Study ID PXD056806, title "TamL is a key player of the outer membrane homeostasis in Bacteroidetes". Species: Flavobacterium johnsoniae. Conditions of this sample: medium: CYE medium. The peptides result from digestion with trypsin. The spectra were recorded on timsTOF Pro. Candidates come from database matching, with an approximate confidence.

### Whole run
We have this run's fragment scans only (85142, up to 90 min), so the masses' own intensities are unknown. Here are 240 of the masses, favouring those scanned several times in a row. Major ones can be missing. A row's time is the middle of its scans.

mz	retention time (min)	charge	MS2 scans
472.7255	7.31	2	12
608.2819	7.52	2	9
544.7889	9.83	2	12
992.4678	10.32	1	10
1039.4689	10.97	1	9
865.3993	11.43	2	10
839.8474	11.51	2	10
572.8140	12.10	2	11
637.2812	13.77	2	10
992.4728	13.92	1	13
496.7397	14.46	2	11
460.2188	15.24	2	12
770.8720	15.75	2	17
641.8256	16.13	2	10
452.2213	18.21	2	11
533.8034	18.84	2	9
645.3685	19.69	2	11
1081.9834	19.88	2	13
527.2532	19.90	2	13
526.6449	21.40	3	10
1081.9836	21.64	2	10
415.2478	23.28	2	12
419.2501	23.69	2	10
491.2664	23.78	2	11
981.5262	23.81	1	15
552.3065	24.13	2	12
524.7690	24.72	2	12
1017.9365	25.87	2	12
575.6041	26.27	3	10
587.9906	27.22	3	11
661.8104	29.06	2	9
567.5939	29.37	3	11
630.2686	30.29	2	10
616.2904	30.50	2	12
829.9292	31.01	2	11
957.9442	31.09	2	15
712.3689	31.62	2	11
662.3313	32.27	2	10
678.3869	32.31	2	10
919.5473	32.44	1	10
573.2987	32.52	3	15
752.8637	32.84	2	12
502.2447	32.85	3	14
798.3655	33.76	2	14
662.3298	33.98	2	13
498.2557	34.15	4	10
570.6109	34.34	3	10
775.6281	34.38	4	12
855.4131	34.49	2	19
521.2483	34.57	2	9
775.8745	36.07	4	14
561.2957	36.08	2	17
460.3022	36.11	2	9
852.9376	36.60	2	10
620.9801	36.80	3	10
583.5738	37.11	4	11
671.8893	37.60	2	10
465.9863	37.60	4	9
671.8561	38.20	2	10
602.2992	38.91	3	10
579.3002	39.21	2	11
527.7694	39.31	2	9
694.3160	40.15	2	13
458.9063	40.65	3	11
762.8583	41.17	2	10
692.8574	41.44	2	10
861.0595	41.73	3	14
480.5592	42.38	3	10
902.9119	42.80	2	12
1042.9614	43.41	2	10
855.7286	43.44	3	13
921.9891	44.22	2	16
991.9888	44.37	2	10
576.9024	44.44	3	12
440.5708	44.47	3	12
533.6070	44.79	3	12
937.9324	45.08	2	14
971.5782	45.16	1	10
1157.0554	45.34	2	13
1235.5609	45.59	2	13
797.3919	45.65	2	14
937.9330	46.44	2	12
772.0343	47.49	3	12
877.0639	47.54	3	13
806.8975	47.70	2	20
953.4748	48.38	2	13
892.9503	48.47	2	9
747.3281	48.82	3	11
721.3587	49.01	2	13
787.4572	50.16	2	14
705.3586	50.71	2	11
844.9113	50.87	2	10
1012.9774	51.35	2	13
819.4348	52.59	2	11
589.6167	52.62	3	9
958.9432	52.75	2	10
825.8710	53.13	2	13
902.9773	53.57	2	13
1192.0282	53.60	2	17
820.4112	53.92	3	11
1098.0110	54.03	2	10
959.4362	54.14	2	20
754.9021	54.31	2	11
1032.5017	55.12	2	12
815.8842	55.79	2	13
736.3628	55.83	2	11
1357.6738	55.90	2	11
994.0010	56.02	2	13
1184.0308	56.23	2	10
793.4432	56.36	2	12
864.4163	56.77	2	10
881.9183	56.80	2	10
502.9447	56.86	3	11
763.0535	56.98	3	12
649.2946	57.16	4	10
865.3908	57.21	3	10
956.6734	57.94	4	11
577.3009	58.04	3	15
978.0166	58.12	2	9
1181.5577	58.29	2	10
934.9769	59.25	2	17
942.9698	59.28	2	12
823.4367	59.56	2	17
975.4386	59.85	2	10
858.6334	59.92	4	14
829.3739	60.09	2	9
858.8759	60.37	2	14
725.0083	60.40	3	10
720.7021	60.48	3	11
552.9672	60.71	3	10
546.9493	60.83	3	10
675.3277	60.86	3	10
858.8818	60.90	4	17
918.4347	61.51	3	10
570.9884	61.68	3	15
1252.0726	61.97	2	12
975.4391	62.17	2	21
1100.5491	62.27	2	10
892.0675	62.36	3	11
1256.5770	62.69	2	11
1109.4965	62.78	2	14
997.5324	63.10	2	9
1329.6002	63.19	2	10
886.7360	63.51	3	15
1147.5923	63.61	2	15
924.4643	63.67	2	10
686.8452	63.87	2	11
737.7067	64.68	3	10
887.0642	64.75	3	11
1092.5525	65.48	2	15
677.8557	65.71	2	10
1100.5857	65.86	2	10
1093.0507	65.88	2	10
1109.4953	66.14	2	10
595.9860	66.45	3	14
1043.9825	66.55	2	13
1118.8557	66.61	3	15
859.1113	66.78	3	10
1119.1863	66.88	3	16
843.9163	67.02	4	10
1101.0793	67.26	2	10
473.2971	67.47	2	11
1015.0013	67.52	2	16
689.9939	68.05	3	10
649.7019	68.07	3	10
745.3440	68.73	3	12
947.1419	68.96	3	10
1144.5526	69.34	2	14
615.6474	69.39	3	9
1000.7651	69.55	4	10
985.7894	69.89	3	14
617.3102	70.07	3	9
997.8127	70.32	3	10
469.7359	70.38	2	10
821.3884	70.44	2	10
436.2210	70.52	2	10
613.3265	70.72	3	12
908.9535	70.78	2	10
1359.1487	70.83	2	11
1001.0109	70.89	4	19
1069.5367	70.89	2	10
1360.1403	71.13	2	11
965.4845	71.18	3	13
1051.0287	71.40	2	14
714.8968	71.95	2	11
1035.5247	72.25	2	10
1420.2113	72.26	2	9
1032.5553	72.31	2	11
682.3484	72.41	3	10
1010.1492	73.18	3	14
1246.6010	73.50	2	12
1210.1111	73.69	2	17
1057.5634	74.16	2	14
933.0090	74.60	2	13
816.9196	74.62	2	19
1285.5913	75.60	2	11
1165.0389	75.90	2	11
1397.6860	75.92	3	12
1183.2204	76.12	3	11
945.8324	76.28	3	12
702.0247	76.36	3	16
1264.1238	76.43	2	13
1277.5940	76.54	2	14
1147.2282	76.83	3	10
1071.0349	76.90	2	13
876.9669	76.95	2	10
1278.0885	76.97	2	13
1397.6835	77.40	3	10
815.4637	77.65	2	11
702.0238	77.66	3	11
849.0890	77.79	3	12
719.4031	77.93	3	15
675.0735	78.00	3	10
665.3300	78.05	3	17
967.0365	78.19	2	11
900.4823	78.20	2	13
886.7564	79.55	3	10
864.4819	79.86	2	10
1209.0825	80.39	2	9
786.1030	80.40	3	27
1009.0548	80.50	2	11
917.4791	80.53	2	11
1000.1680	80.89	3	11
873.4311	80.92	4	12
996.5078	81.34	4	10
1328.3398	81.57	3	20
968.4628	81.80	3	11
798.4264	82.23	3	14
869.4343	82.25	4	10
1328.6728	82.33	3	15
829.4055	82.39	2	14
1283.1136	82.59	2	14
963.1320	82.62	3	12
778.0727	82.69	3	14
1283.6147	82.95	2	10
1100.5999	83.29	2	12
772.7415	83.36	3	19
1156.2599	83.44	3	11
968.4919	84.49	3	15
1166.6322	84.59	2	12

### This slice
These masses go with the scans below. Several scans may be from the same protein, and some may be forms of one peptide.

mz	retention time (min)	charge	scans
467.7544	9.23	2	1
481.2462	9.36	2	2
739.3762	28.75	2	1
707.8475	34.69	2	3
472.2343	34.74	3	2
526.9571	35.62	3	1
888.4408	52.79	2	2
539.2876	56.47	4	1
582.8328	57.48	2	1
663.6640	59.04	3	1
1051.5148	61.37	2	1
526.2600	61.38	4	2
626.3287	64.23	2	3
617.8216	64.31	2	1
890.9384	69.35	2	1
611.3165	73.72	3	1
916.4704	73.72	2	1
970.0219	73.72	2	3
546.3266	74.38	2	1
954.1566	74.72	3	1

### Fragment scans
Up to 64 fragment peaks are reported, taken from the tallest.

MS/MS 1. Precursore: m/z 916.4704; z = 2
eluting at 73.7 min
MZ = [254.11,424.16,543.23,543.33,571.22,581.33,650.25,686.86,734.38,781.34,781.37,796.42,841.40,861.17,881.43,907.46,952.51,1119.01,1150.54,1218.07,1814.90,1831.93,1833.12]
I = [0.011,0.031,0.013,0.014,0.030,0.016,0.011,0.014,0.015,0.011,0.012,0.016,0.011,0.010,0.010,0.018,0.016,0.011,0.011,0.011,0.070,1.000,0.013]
Peak annotations: 1831.93 precursor | 424.16 b4 | 571.22 b5 | 907.46 precursor-18^2 | 581.33 y5 | 796.42 y7 | 952.51 y9 | 543.23 a5 | 781.37 b7 | 1150.54 b11
Possible identities:
1. HNGDFPIVGVNTFLSSK (0.90)
Protein: Fused isobutyryl-CoA mutase (icmF, A5FHG1)

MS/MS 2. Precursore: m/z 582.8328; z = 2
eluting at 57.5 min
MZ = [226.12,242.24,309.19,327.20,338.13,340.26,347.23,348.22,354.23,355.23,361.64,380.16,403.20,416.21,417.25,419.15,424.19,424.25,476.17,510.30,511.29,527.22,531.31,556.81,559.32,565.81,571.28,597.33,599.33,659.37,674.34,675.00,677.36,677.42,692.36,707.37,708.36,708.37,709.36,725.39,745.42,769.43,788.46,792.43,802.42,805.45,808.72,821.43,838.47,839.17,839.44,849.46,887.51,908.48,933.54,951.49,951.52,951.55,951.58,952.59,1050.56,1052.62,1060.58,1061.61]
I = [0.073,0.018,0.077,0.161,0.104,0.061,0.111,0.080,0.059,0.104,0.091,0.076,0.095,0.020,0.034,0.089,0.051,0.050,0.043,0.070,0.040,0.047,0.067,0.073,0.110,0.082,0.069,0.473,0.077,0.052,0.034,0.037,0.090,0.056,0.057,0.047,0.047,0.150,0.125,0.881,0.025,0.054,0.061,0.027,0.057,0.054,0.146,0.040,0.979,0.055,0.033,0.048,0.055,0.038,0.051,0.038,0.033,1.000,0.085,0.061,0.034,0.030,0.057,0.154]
Peak annotations: 951.55 y8 | 838.47 y7 | 725.39 y6 | 597.33 y5 | 327.20 b3 | 347.23 y3 | 355.23 int(LLQ) | 309.19 b3-18 | 510.30 y4 | 933.54 y8-18 | 707.37 y6-18 | 708.36 y6-17 | 821.43 y7-17
Possible identities:
1. NVLLQSYSLK (0.99)
Protein: Outer membrane protein-like protein (Fjoh_3070, A5FFD1)

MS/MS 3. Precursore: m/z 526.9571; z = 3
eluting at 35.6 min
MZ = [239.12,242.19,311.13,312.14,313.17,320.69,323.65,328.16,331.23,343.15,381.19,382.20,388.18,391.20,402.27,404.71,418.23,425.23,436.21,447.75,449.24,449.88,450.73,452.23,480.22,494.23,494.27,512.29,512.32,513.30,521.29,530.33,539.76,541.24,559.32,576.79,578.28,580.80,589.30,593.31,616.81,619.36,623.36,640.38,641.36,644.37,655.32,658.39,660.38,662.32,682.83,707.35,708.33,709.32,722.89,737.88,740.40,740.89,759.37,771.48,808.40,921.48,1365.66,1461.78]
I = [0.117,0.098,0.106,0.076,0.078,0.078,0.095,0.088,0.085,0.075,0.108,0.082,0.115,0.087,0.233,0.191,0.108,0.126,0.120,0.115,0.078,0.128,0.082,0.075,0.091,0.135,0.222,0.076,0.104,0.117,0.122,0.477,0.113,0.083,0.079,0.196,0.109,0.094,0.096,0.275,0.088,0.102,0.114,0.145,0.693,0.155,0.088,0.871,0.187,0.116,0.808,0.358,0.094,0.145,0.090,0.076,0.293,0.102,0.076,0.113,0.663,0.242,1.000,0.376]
Peak annotations: 658.39 y6 | 641.36 y6-17 | 808.40 b7 | 530.33 y5 | 1461.78 y13-18 | 707.35 b6 | 740.40 y13^2 | 593.31 b5 | 921.48 b8 | 402.27 y4 | 404.71 b7^2 | 494.23 int(NEHL) | 521.29 precursor-17^3 | 513.30 y5-17 | 771.48 y7 | 242.19 y2-18 | 589.30 b10^2 | 580.80 b10-17^2 | 480.22 b4 | 328.16 int(QQA) | 331.23 y3 | 452.23 a4
Possible identities:
1. VNEHLNTLQQAAIK (0.99)
Protein: Fused isobutyryl-CoA mutase (icmF, A5FHG1)

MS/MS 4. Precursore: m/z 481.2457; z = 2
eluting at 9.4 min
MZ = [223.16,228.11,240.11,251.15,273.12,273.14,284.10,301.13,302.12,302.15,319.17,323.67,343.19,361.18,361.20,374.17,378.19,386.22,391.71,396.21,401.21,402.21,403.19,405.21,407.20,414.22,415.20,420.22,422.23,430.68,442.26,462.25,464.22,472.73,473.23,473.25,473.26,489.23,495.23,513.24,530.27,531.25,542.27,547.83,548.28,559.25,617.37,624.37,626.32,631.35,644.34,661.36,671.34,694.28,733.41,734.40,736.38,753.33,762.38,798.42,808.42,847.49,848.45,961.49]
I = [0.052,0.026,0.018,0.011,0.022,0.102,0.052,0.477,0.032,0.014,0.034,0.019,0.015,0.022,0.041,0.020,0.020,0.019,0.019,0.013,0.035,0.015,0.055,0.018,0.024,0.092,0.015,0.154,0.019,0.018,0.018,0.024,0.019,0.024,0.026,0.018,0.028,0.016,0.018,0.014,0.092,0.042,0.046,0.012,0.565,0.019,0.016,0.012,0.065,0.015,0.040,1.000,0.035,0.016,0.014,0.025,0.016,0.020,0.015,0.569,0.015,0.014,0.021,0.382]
Peak annotations: 661.36 y6 | 798.42 y7 | 548.28 y5 | 301.13 b2 | 961.49 precursor | 420.22 y4 | 273.14 a2 | 530.27 y5-18 | 414.22 b3 | 403.19 y4-17 | 223.16 int(HI-28) | 542.27 b4 | 531.25 y5-17 | 644.34 y6-17 | 319.17 y3 | 473.23 precursor-17^2 iso1 | 472.73 precursor-17^2 | 374.17 int(QTSG) | 386.22 a3 | 402.21 y4-18 | 396.21 b3-18 | 251.15 int(HI)
Possible identities:
1. YHIQTSGR (0.99)
Protein: Fused isobutyryl-CoA mutase (icmF, A5FHG1)

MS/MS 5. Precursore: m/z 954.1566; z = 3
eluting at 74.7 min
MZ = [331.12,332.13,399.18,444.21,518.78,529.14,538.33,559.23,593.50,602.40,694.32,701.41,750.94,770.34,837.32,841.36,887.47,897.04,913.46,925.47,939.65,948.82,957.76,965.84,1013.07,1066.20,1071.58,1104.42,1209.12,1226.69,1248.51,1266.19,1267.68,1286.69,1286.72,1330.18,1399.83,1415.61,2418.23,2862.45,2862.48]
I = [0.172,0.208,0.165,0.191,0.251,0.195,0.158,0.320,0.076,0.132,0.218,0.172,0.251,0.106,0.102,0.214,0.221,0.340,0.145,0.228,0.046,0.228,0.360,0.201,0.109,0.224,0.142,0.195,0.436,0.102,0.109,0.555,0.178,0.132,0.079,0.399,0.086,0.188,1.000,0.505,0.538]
Peak annotations: 1209.12 y20^2 | 1330.18 y22^2 | 559.23 b5 | 444.21 b4 | 331.12 b3 | 1248.51 b10 | 837.32 b7
Possible identities:
1. SNELDYDTFYLTLPQHSAYTILKK (0.90)
Protein: Phosphoglycerol transferase MdoB (SAMN05444388_1256, A0A1M6Y1X4)

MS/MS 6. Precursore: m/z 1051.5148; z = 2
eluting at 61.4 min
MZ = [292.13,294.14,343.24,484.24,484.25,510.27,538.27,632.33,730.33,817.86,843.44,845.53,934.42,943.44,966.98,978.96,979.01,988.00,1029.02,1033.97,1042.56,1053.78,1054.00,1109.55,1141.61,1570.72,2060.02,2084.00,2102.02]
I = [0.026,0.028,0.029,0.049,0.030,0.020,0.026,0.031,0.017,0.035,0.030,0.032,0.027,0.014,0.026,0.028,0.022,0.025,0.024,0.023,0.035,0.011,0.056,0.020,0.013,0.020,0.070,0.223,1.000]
Peak annotations: 2102.02 precursor | 484.25 y4 | 978.96 y16-17^2 | 934.42 b15-17^2 | 292.13 b2 | 1109.55 y9
Possible identities:
1. QYQITMLDNLHNFHEAK (0.60)
Protein: Fused isobutyryl-CoA mutase (icmF, A5FHG1), if the peptide is right

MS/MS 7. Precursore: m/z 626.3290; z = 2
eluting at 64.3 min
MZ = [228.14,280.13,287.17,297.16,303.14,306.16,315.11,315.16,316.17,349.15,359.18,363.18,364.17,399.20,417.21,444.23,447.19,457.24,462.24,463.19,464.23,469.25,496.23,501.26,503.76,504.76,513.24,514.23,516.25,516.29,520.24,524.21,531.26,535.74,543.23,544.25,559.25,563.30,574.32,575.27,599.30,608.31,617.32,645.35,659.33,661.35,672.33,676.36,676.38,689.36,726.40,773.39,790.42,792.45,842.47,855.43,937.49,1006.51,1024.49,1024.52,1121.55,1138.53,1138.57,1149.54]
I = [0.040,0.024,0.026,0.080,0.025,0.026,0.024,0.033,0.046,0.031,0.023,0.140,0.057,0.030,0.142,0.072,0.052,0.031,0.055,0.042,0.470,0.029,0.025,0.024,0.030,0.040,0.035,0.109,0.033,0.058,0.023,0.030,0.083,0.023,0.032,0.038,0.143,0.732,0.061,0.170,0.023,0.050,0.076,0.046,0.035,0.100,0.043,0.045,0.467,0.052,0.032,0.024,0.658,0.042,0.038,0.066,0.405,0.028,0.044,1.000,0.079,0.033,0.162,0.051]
Peak annotations: 1024.52 y9 | 563.30 y5 | 790.42 y7 | 464.23 y4 | 676.38 y6 | 937.49 y8 | 1138.57 y10 | 559.25 b5-17 | 363.18 y3 | 297.16 b3-18 | 1121.55 y10-17 | 462.24 b4 | 689.36 b6 | 672.33 b6-17 | 463.19 int(NSFN) | 228.14 b2 | 315.16 b3 | 349.15 int(NSF) | 503.76 y9-18^2 | 469.25 y8^2 | 1006.51 y9-18 | 287.17 a3 | 306.16 y2
Possible identities:
1. INSFNLVTGMR (0.99)
Protein: Outer membrane transport energization protein ExbD (Fjoh_0492, A5FMP3)

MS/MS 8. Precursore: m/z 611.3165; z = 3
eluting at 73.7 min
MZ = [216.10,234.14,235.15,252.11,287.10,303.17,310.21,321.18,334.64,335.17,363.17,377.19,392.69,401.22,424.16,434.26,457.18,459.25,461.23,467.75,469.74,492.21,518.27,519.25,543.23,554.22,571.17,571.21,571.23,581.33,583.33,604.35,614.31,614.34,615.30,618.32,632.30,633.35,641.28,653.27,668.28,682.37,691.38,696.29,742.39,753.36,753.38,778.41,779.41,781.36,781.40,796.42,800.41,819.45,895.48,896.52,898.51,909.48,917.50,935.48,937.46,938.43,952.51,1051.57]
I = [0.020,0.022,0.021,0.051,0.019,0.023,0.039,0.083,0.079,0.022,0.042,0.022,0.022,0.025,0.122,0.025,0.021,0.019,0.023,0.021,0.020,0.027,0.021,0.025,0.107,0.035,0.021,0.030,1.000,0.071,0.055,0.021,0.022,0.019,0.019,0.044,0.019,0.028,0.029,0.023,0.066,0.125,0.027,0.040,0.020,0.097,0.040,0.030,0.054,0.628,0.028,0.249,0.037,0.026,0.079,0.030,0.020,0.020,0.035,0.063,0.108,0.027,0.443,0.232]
The same neutral mass as scan 1, at another charge and at about the same time. Shared peaks include scan 1's b4, b5, b7, y5, y7 and y9.
Peak annotations: 571.23 b5 | 781.36 b7 | 952.51 y9 | 796.42 y7 | 1051.57 y10 | 682.37 y6 | 424.16 b4 | 937.46 b9 | 753.36 a7 | 321.18 y3 | 334.64 b6^2 | 895.48 y8 | 581.33 y5 | 668.28 b6 | 935.48 y9-17 | 252.11 b2 | 310.21 int(PIV) | 778.41 y7-18 | 434.26 y4 | 303.17 y3-18 | 234.14 y2 | 467.75 y9-18^2 | 216.10 int(NT) | 287.10 int(NGD)
Possible identities:
1. HNGDFPIVGVNTFLSSK (0.99)
Protein: Fused isobutyryl-CoA mutase (icmF, A5FHG1)

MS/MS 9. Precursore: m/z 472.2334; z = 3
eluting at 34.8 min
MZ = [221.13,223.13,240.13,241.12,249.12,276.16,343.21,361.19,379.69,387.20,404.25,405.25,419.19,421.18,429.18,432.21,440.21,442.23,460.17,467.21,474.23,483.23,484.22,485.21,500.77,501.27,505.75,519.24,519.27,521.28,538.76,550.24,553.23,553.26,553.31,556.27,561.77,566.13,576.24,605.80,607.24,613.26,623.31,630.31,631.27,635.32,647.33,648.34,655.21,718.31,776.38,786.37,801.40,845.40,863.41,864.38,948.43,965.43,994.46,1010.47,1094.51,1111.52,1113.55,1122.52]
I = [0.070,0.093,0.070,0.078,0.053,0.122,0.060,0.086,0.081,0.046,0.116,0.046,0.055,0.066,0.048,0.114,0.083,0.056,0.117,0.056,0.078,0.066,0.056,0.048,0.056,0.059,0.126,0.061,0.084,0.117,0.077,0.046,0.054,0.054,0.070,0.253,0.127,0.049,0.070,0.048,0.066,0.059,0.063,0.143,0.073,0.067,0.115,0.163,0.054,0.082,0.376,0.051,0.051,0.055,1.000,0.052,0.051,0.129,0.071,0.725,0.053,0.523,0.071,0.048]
Peak annotations: 863.41 y7 | 1010.47 y8 | 1111.52 y9 | 776.38 y6 | 556.27 y9^2 | 630.31 y5-17 | 561.77 b10-17^2 | 505.75 y8^2 | 276.16 y2 | 460.17 int(SEQD) | 404.25 y3 | 647.33 y5 | 432.21 y7^2 | 519.27 y4 | 379.69 y6-18^2 | 501.27 y4-18 | 845.40 y7-18 | 1094.51 y9-17 | 605.80 y10^2 | 1122.52 b10-17 | 387.20 b4-18
Possible identities:
1. FGVTFSEQDKEK (0.99)
Protein: Outer membrane transport energization protein ExbD (Fjoh_0492, A5FMP3)

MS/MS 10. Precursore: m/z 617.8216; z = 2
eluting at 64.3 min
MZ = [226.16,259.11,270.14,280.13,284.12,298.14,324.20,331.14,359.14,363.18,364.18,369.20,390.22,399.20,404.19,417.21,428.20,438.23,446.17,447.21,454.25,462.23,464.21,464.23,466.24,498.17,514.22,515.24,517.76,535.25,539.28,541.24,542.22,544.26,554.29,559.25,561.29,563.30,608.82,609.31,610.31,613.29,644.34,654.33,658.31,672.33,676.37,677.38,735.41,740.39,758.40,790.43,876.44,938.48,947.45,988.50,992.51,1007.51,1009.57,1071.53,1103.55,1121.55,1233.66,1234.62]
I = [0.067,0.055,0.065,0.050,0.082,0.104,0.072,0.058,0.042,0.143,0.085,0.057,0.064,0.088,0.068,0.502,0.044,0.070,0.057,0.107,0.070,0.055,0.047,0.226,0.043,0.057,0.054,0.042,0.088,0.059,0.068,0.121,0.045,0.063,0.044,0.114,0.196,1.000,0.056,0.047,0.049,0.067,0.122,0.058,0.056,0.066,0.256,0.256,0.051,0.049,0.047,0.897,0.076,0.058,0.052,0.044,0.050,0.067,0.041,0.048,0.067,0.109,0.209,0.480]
Peak annotations: 563.30 y5 | 790.43 y7 | 1234.62 precursor | 676.37 y6 | 464.23 y4 | 363.18 y3 | 644.34 a6 | 541.24 b5-18 | 559.25 b5 | 1121.55 y10 | 447.21 y4-17 | 298.14 b3 | 1007.51 y9-17 | 1103.55 y10-18 | 672.33 b6 | 270.14 a3 | 654.33 b6-18 | 446.17 int(N[Ammonia-loss]SFN) | 280.13 b3-18 | 609.31 precursor-17^2 | 542.22 b5-17
Possible identities:
1. IN[Ammonia-loss]SFNLVTGMR (0.35)
Protein: Outer membrane transport energization protein ExbD (Fjoh_0492, A5FMP3), if the peptide is right

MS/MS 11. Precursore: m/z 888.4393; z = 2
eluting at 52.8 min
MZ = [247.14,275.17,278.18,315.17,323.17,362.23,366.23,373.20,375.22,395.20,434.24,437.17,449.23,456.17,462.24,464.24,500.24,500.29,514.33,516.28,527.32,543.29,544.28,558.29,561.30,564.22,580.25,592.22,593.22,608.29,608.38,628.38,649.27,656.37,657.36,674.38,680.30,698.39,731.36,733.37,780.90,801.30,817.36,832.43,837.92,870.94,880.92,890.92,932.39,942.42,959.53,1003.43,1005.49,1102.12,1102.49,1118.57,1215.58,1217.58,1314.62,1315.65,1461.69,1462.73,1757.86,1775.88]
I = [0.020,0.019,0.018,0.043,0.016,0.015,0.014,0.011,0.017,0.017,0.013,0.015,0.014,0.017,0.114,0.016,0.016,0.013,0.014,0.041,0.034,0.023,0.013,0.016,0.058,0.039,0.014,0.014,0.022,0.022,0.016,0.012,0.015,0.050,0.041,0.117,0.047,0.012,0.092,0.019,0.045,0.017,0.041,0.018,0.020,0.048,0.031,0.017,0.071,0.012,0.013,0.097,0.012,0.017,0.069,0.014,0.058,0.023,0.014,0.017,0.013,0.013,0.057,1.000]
Peak annotations: 1775.88 precursor | 674.38 b6 | 462.24 b4 | 1003.43 y10 | 731.36 y14^2 | 932.39 y9 | 1102.49 y11 | 1215.58 y12 | 561.30 b5 | 656.37 b6-18 | 680.30 y7 | 780.90 y15^2 | 315.17 b3 | 657.36 b6-17 | 817.36 y8 | 543.29 b5-18 | 608.29 y12^2 | 275.17 y3 | 959.53 b9 | 1461.69 y14 | 434.24 a4 | 544.28 b5-17
Possible identities:
1. NTVFVIVADHC[Carbamidomethyl]ASSAGK (0.99)
Protein: Phosphoglycerol transferase MdoB (SAMN05444388_1256, A0A1M6Y1X4)

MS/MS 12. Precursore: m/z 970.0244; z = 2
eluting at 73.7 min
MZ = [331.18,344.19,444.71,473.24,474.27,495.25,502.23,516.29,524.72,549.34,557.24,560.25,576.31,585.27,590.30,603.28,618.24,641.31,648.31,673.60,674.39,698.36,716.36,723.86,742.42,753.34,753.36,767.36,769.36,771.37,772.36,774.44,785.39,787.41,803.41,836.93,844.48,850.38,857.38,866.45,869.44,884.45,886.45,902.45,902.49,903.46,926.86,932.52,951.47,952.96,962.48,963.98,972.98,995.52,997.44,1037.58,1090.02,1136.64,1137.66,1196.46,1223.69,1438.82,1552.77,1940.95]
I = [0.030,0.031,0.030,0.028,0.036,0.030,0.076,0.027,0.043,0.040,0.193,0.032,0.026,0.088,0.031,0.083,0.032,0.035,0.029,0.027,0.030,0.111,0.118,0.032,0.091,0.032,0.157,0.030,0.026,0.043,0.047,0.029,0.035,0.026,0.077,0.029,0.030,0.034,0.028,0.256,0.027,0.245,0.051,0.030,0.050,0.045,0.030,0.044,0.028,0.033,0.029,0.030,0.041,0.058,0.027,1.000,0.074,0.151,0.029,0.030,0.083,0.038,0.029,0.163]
Peak annotations: 1037.58 y10 | 884.45 b9-18 | 1136.64 y11 | 716.36 b7 | 698.36 b7-18 | 742.42 y7 | 585.27 b6-18 | 1223.69 y12 | 603.28 b6 | 803.41 b8 | 502.23 b5 | 932.52 y18-18^2 | 785.39 b8-18 | 902.45 b9 | 1552.77 b16
Possible identities:
1. GMEALTLSVPPTPGNSIVR (0.90)
Protein: Phosphoglycerol transferase MdoB (SAMN05444388_1256, A0A1M6Y1X4)

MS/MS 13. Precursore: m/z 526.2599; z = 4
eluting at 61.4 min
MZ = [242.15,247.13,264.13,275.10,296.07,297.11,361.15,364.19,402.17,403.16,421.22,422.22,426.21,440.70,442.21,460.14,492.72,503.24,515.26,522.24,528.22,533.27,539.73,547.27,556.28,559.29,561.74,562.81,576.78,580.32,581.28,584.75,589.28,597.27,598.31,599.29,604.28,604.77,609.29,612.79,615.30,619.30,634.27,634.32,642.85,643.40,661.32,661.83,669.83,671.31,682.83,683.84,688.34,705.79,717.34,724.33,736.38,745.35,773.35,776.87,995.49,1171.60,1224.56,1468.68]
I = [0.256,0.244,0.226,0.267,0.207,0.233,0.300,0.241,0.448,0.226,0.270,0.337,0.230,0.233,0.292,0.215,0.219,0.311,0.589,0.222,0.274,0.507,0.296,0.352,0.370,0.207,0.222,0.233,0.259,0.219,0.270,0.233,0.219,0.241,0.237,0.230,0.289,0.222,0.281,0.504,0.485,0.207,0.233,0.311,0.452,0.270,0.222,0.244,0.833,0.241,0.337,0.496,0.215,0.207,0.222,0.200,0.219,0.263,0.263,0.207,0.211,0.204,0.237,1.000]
Peak annotations: 1468.68 y12 | 515.26 b4-18 | 533.27 b4 | 612.79 y10^2 | 402.17 b3-18 | 634.32 b5 | 604.28 y10-17^2 | 275.10 b2-17 | 745.35 y6 | 1224.56 y10 | 264.13 a2 | 403.16 b3-17 | 995.49 y8 | 776.87 y13-17^2
Possible identities:
1. QYQITMLDNLHNFHEAK (0.90)
Protein: Fused isobutyryl-CoA mutase (icmF, A5FHG1)

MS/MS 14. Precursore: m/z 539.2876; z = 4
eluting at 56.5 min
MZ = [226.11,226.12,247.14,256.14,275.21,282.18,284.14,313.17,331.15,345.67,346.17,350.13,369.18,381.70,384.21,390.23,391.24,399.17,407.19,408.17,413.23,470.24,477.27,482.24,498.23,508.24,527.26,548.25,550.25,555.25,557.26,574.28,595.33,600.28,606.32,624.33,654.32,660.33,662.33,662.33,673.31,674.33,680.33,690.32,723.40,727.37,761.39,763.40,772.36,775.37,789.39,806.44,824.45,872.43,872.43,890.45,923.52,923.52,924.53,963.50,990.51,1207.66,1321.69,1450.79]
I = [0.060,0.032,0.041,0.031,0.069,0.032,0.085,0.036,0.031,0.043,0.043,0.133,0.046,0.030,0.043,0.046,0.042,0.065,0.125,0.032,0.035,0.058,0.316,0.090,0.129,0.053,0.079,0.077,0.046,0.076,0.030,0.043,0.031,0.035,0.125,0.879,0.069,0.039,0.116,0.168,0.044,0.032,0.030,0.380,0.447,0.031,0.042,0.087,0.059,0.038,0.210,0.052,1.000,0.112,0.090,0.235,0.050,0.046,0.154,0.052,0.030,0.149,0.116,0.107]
Peak annotations: no assignments
Possible identities: unknown
A peptide near this m/z would explain some peaks: YKDPWVTVFSDKK/3 at m/z 538.28, with 275.21 y2 | 407.19 b3 | 477.27 y4 | 624.33 y5 | 690.32 b5 | 723.40 y6 | 789.39 b6 | 824.45 y7 | 890.45 b7 | 923.52 y8

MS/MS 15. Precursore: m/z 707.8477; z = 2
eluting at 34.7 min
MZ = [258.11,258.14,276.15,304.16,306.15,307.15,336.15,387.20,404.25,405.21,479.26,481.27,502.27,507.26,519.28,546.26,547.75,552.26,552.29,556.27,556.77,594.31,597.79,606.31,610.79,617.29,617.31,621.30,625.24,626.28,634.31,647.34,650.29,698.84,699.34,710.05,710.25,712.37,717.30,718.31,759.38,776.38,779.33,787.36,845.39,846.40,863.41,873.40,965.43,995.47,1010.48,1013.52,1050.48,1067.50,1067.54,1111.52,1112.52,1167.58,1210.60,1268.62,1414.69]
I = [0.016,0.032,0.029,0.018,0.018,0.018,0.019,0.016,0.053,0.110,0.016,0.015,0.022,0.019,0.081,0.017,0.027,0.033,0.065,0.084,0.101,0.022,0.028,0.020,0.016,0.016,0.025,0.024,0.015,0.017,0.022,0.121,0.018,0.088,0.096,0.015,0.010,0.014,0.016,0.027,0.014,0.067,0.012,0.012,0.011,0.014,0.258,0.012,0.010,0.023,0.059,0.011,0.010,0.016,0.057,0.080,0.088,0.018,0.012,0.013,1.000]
Same neutral mass as scan 9, at another charge and at about the same time. The peaks in common include that scan's y3, y4, y5, y6, y7, y8, y9 and y9^2.
Peak annotations: 1414.69 precursor | 863.41 y7 | 647.34 y5 | 405.21 b4 | 556.77 y9^2 iso1 | 699.34 precursor-17^2 | 698.84 precursor-18^2 | 1112.52 y9 iso1 | 556.27 y9^2 | 519.28 y4 | 1111.52 y9 | 776.38 y6 | 552.29 b5 | 1010.48 y8 | 404.25 y3 | 258.14 y2-18 | 276.15 y2 | 547.75 y9-17^2 | 621.30 b6-18 | 634.31 y11^2 | 304.16 b3 | 626.28 b11-17^2 | 258.11 int(EQ) | 387.20 b4-18 | 846.40 y7-17 | 1210.60 y10 | 845.39 y7-18
Possible identities:
1. FGVTFSEQDKEK (0.99)
Protein: Outer membrane transport energization protein ExbD (Fjoh_0492, A5FMP3)

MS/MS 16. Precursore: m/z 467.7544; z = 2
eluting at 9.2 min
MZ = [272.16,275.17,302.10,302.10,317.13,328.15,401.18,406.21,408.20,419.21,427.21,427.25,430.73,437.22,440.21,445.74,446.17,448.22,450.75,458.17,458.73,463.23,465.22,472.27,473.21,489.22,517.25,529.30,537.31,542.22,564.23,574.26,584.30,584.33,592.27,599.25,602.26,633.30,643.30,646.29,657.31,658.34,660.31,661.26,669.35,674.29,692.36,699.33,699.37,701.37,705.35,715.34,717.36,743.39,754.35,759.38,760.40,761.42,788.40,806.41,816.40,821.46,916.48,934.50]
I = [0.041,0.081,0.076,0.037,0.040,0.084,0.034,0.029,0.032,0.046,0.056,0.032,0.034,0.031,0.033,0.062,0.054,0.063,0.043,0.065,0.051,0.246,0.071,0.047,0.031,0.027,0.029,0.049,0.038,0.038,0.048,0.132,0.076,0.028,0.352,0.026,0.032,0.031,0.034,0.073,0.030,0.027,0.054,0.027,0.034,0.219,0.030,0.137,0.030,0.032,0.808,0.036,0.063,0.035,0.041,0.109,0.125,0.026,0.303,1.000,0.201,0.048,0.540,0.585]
Peak annotations: 806.41 y8 | 705.35 y7 | 934.50 precursor | 592.27 y6 | 788.40 b8 | 463.23 y5 | 574.26 y6-18 | 760.40 a8 | 275.17 y3 | 717.36 b7 | 529.30 b5 | 472.27 b4 | 317.13 int(GMGA) | 406.21 y4
Possible identities:
1. KTLEGMGAK (0.99)
Protein: Outer membrane transport energization protein ExbD (Fjoh_0492, A5FMP3)

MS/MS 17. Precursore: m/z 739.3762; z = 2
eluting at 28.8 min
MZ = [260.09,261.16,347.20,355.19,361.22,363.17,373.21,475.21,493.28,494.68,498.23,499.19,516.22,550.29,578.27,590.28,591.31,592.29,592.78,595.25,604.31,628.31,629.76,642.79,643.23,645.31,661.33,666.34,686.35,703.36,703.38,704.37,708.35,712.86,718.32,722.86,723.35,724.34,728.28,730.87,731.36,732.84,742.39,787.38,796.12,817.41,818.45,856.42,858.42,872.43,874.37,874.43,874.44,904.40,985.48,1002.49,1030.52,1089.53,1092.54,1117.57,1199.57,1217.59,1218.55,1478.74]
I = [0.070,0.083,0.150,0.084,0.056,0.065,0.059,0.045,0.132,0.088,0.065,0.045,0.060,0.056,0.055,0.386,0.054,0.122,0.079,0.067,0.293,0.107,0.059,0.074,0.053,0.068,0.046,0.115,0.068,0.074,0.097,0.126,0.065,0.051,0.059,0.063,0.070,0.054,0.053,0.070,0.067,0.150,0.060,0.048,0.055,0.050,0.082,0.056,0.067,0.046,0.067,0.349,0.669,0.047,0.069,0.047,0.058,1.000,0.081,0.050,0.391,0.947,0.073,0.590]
Peak annotations: 1089.53 y10 | 1217.59 y11 | 874.44 y8 | 1199.57 y11-18 | 590.28 y5 | 604.31 b5 | 347.20 y3 | 703.38 y6 | 261.16 b2 | 730.87 precursor-17^2 | 985.48 y9-17 | 686.35 y6-17 | 361.22 a3 | 856.42 y8-18 | 817.41 y7 | 1002.49 y9 | 661.33 b6
Possible identities:
1. FIQSQGNIENATR (0.99)
Protein: Outer membrane protein-like protein (Fjoh_3070, A5FFD1)

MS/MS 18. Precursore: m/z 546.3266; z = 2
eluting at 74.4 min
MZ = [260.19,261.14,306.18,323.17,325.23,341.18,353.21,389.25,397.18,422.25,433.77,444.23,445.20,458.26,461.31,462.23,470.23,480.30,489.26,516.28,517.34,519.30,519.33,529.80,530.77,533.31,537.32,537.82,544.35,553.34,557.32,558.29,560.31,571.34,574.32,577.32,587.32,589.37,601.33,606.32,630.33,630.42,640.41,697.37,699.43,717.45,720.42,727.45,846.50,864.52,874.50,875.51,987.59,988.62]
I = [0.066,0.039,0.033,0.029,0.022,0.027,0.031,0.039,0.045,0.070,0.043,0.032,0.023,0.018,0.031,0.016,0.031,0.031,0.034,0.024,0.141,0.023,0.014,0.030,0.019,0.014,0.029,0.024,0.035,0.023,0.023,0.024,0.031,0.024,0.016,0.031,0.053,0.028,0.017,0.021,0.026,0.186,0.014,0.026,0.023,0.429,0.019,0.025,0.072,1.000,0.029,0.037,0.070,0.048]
Peak annotations: 864.52 y8 | 717.45 y7 | 630.42 y6 | 517.34 y5 | 846.50 y8-18 | 260.19 y2 | 444.23 b4-18 | 480.30 y9-18^2 | 537.32 precursor-18^2 | 558.29 b5-17 | 537.82 precursor-17^2 | 445.20 b4-17 | 557.32 b5-18 | 699.43 y7-18 | 462.23 b4
Possible identities:
1. NIFSIGTVLK (0.99)
Protein: Phosphoglycerol transferase MdoB (SAMN05444388_1256, A0A1M6Y1X4)

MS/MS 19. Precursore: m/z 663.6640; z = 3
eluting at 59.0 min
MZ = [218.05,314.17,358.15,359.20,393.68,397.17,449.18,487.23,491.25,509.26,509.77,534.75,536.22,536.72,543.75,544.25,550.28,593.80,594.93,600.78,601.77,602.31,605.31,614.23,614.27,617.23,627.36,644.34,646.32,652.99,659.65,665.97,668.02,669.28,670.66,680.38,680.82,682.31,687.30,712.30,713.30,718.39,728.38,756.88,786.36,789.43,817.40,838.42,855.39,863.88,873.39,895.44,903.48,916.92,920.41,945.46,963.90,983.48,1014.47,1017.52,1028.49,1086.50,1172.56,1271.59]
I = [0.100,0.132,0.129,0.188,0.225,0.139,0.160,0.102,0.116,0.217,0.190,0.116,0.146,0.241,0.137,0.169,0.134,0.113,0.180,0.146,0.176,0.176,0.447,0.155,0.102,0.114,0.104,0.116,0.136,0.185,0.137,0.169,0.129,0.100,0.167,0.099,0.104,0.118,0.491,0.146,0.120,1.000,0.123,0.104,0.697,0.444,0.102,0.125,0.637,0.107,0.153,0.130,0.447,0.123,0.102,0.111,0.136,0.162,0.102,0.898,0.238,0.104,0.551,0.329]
Peak annotations: 718.39 y6 | 1017.52 y9 | 786.36 b7 | 855.39 b8-18 | 687.30 b6 | 605.31 y5 | 903.48 y8 | 789.43 y7 | 1271.59 b12 | 393.68 b7^2 | 509.26 y9^2 | 602.31 y11^2 | 544.25 b10^2 iso1 | 873.39 b8 | 600.78 b11^2 | 543.75 b10^2 | 550.28 y10-17^2 | 534.75 b10-18^2 | 593.80 y11-17^2 | 1086.50 b10 | 669.28 b6-18
Possible identities:
1. NKAEDEVSVNNAIDEITK (0.90)
Protein: histidine kinase (Fjoh_0637, A5FM98)

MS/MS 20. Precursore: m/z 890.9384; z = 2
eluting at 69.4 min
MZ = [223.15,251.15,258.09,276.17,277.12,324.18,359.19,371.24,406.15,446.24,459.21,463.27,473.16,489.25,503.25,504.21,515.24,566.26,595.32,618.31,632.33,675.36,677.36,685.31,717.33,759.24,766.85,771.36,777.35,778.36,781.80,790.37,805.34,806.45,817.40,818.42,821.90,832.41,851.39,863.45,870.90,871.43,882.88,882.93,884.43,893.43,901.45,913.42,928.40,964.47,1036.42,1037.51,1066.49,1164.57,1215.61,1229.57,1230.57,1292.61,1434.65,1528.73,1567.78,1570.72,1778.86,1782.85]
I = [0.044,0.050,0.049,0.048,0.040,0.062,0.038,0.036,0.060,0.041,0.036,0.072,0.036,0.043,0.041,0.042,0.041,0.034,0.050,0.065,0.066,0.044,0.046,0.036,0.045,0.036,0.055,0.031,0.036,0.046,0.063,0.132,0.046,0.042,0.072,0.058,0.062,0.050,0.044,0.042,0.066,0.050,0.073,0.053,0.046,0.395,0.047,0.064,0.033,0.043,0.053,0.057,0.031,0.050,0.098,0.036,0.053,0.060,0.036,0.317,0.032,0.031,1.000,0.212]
Peak annotations: 817.40 y7 | 632.33 y5 | 618.31 b5 | 1292.61 y11 | 818.42 b7-18 | 964.47 b8
Possible identities:
1. LVFEEFAQANENIEK (0.90)
Protein: histidine kinase (Fjoh_0637, A5FM98)

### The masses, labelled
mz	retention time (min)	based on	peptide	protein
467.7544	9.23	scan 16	KTLEGMGAK	Outer membrane transport energization protein ExbD (A5FMP3)
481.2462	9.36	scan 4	YHIQTSGR	icmF
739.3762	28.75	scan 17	FIQSQGNIENATR	Outer membrane protein-like protein (A5FFD1)
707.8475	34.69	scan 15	FGVTFSEQDKEK	Outer membrane transport energization protein ExbD (A5FMP3)
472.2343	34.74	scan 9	FGVTFSEQDKEK	Outer membrane transport energization protein ExbD (A5FMP3)
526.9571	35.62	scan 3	VNEHLNTLQQAAIK	icmF
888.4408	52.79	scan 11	NTVFVIVADHC[Carbamidomethyl]ASSAGK	Phosphoglycerol transferase MdoB (A0A1M6Y1X4)
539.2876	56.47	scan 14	not assigned	-
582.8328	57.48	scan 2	NVLLQSYSLK	Outer membrane protein-like protein (A5FFD1)
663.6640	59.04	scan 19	NKAEDEVSVNNAIDEITK	histidine kinase (A5FM98)
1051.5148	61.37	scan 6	QYQITMLDNLHNFHEAK (uncertain)	icmF, if the peptide is right
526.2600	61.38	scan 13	QYQITMLDNLHNFHEAK	icmF
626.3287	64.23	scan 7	INSFNLVTGMR	Outer membrane transport energization protein ExbD (A5FMP3)
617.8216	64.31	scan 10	IN[Ammonia-loss]SFNLVTGMR (only a guess)	Outer membrane transport energization protein ExbD (A5FMP3), if the peptide is right
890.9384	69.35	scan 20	LVFEEFAQANENIEK	histidine kinase (A5FM98)
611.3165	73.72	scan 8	HNGDFPIVGVNTFLSSK	icmF
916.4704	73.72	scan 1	HNGDFPIVGVNTFLSSK	icmF
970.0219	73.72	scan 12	GMEALTLSVPPTPGNSIVR	Phosphoglycerol transferase MdoB (A0A1M6Y1X4)
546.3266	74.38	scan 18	NIFSIGTVLK	Phosphoglycerol transferase MdoB (A0A1M6Y1X4)
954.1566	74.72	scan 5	SNELDYDTFYLTLPQHSAYTILKK	Phosphoglycerol transferase MdoB (A0A1M6Y1X4)

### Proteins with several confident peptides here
- Scans 1, 3, 4, 8 and 13: 4 peptides of Fused isobutyryl-CoA mutase (icmF, A5FHG1). These scans cover residues 915-922, 1046-1062 and 1081-1111 of its 1146 residues. Scan 6 may belong here too.
- Scans 2 and 17: 2 peptides of Outer membrane protein-like protein (Fjoh_3070, A5FFD1). These scans cover residues 39-48 and 110-122 of its 415 residues.
- Scans 5, 11, 12 and 18: 4 peptides of Phosphoglycerol transferase MdoB (SAMN05444388_1256, A0A1M6Y1X4). These scans cover residues 226-249, 331-349, 355-364 and 503-519 of its 656 residues.
- Scans 7, 9, 15 and 16: 3 peptides of Outer membrane transport energization protein ExbD (Fjoh_0492, A5FMP3). These scans cover residues 86-106 and 194-204 of its 208 residues. Scan 10 may belong here too.
- Scans 19 and 20: 2 peptides of histidine kinase (Fjoh_0637, A5FM98). These scans cover residues 132-149 and 490-504 of its 813 residues.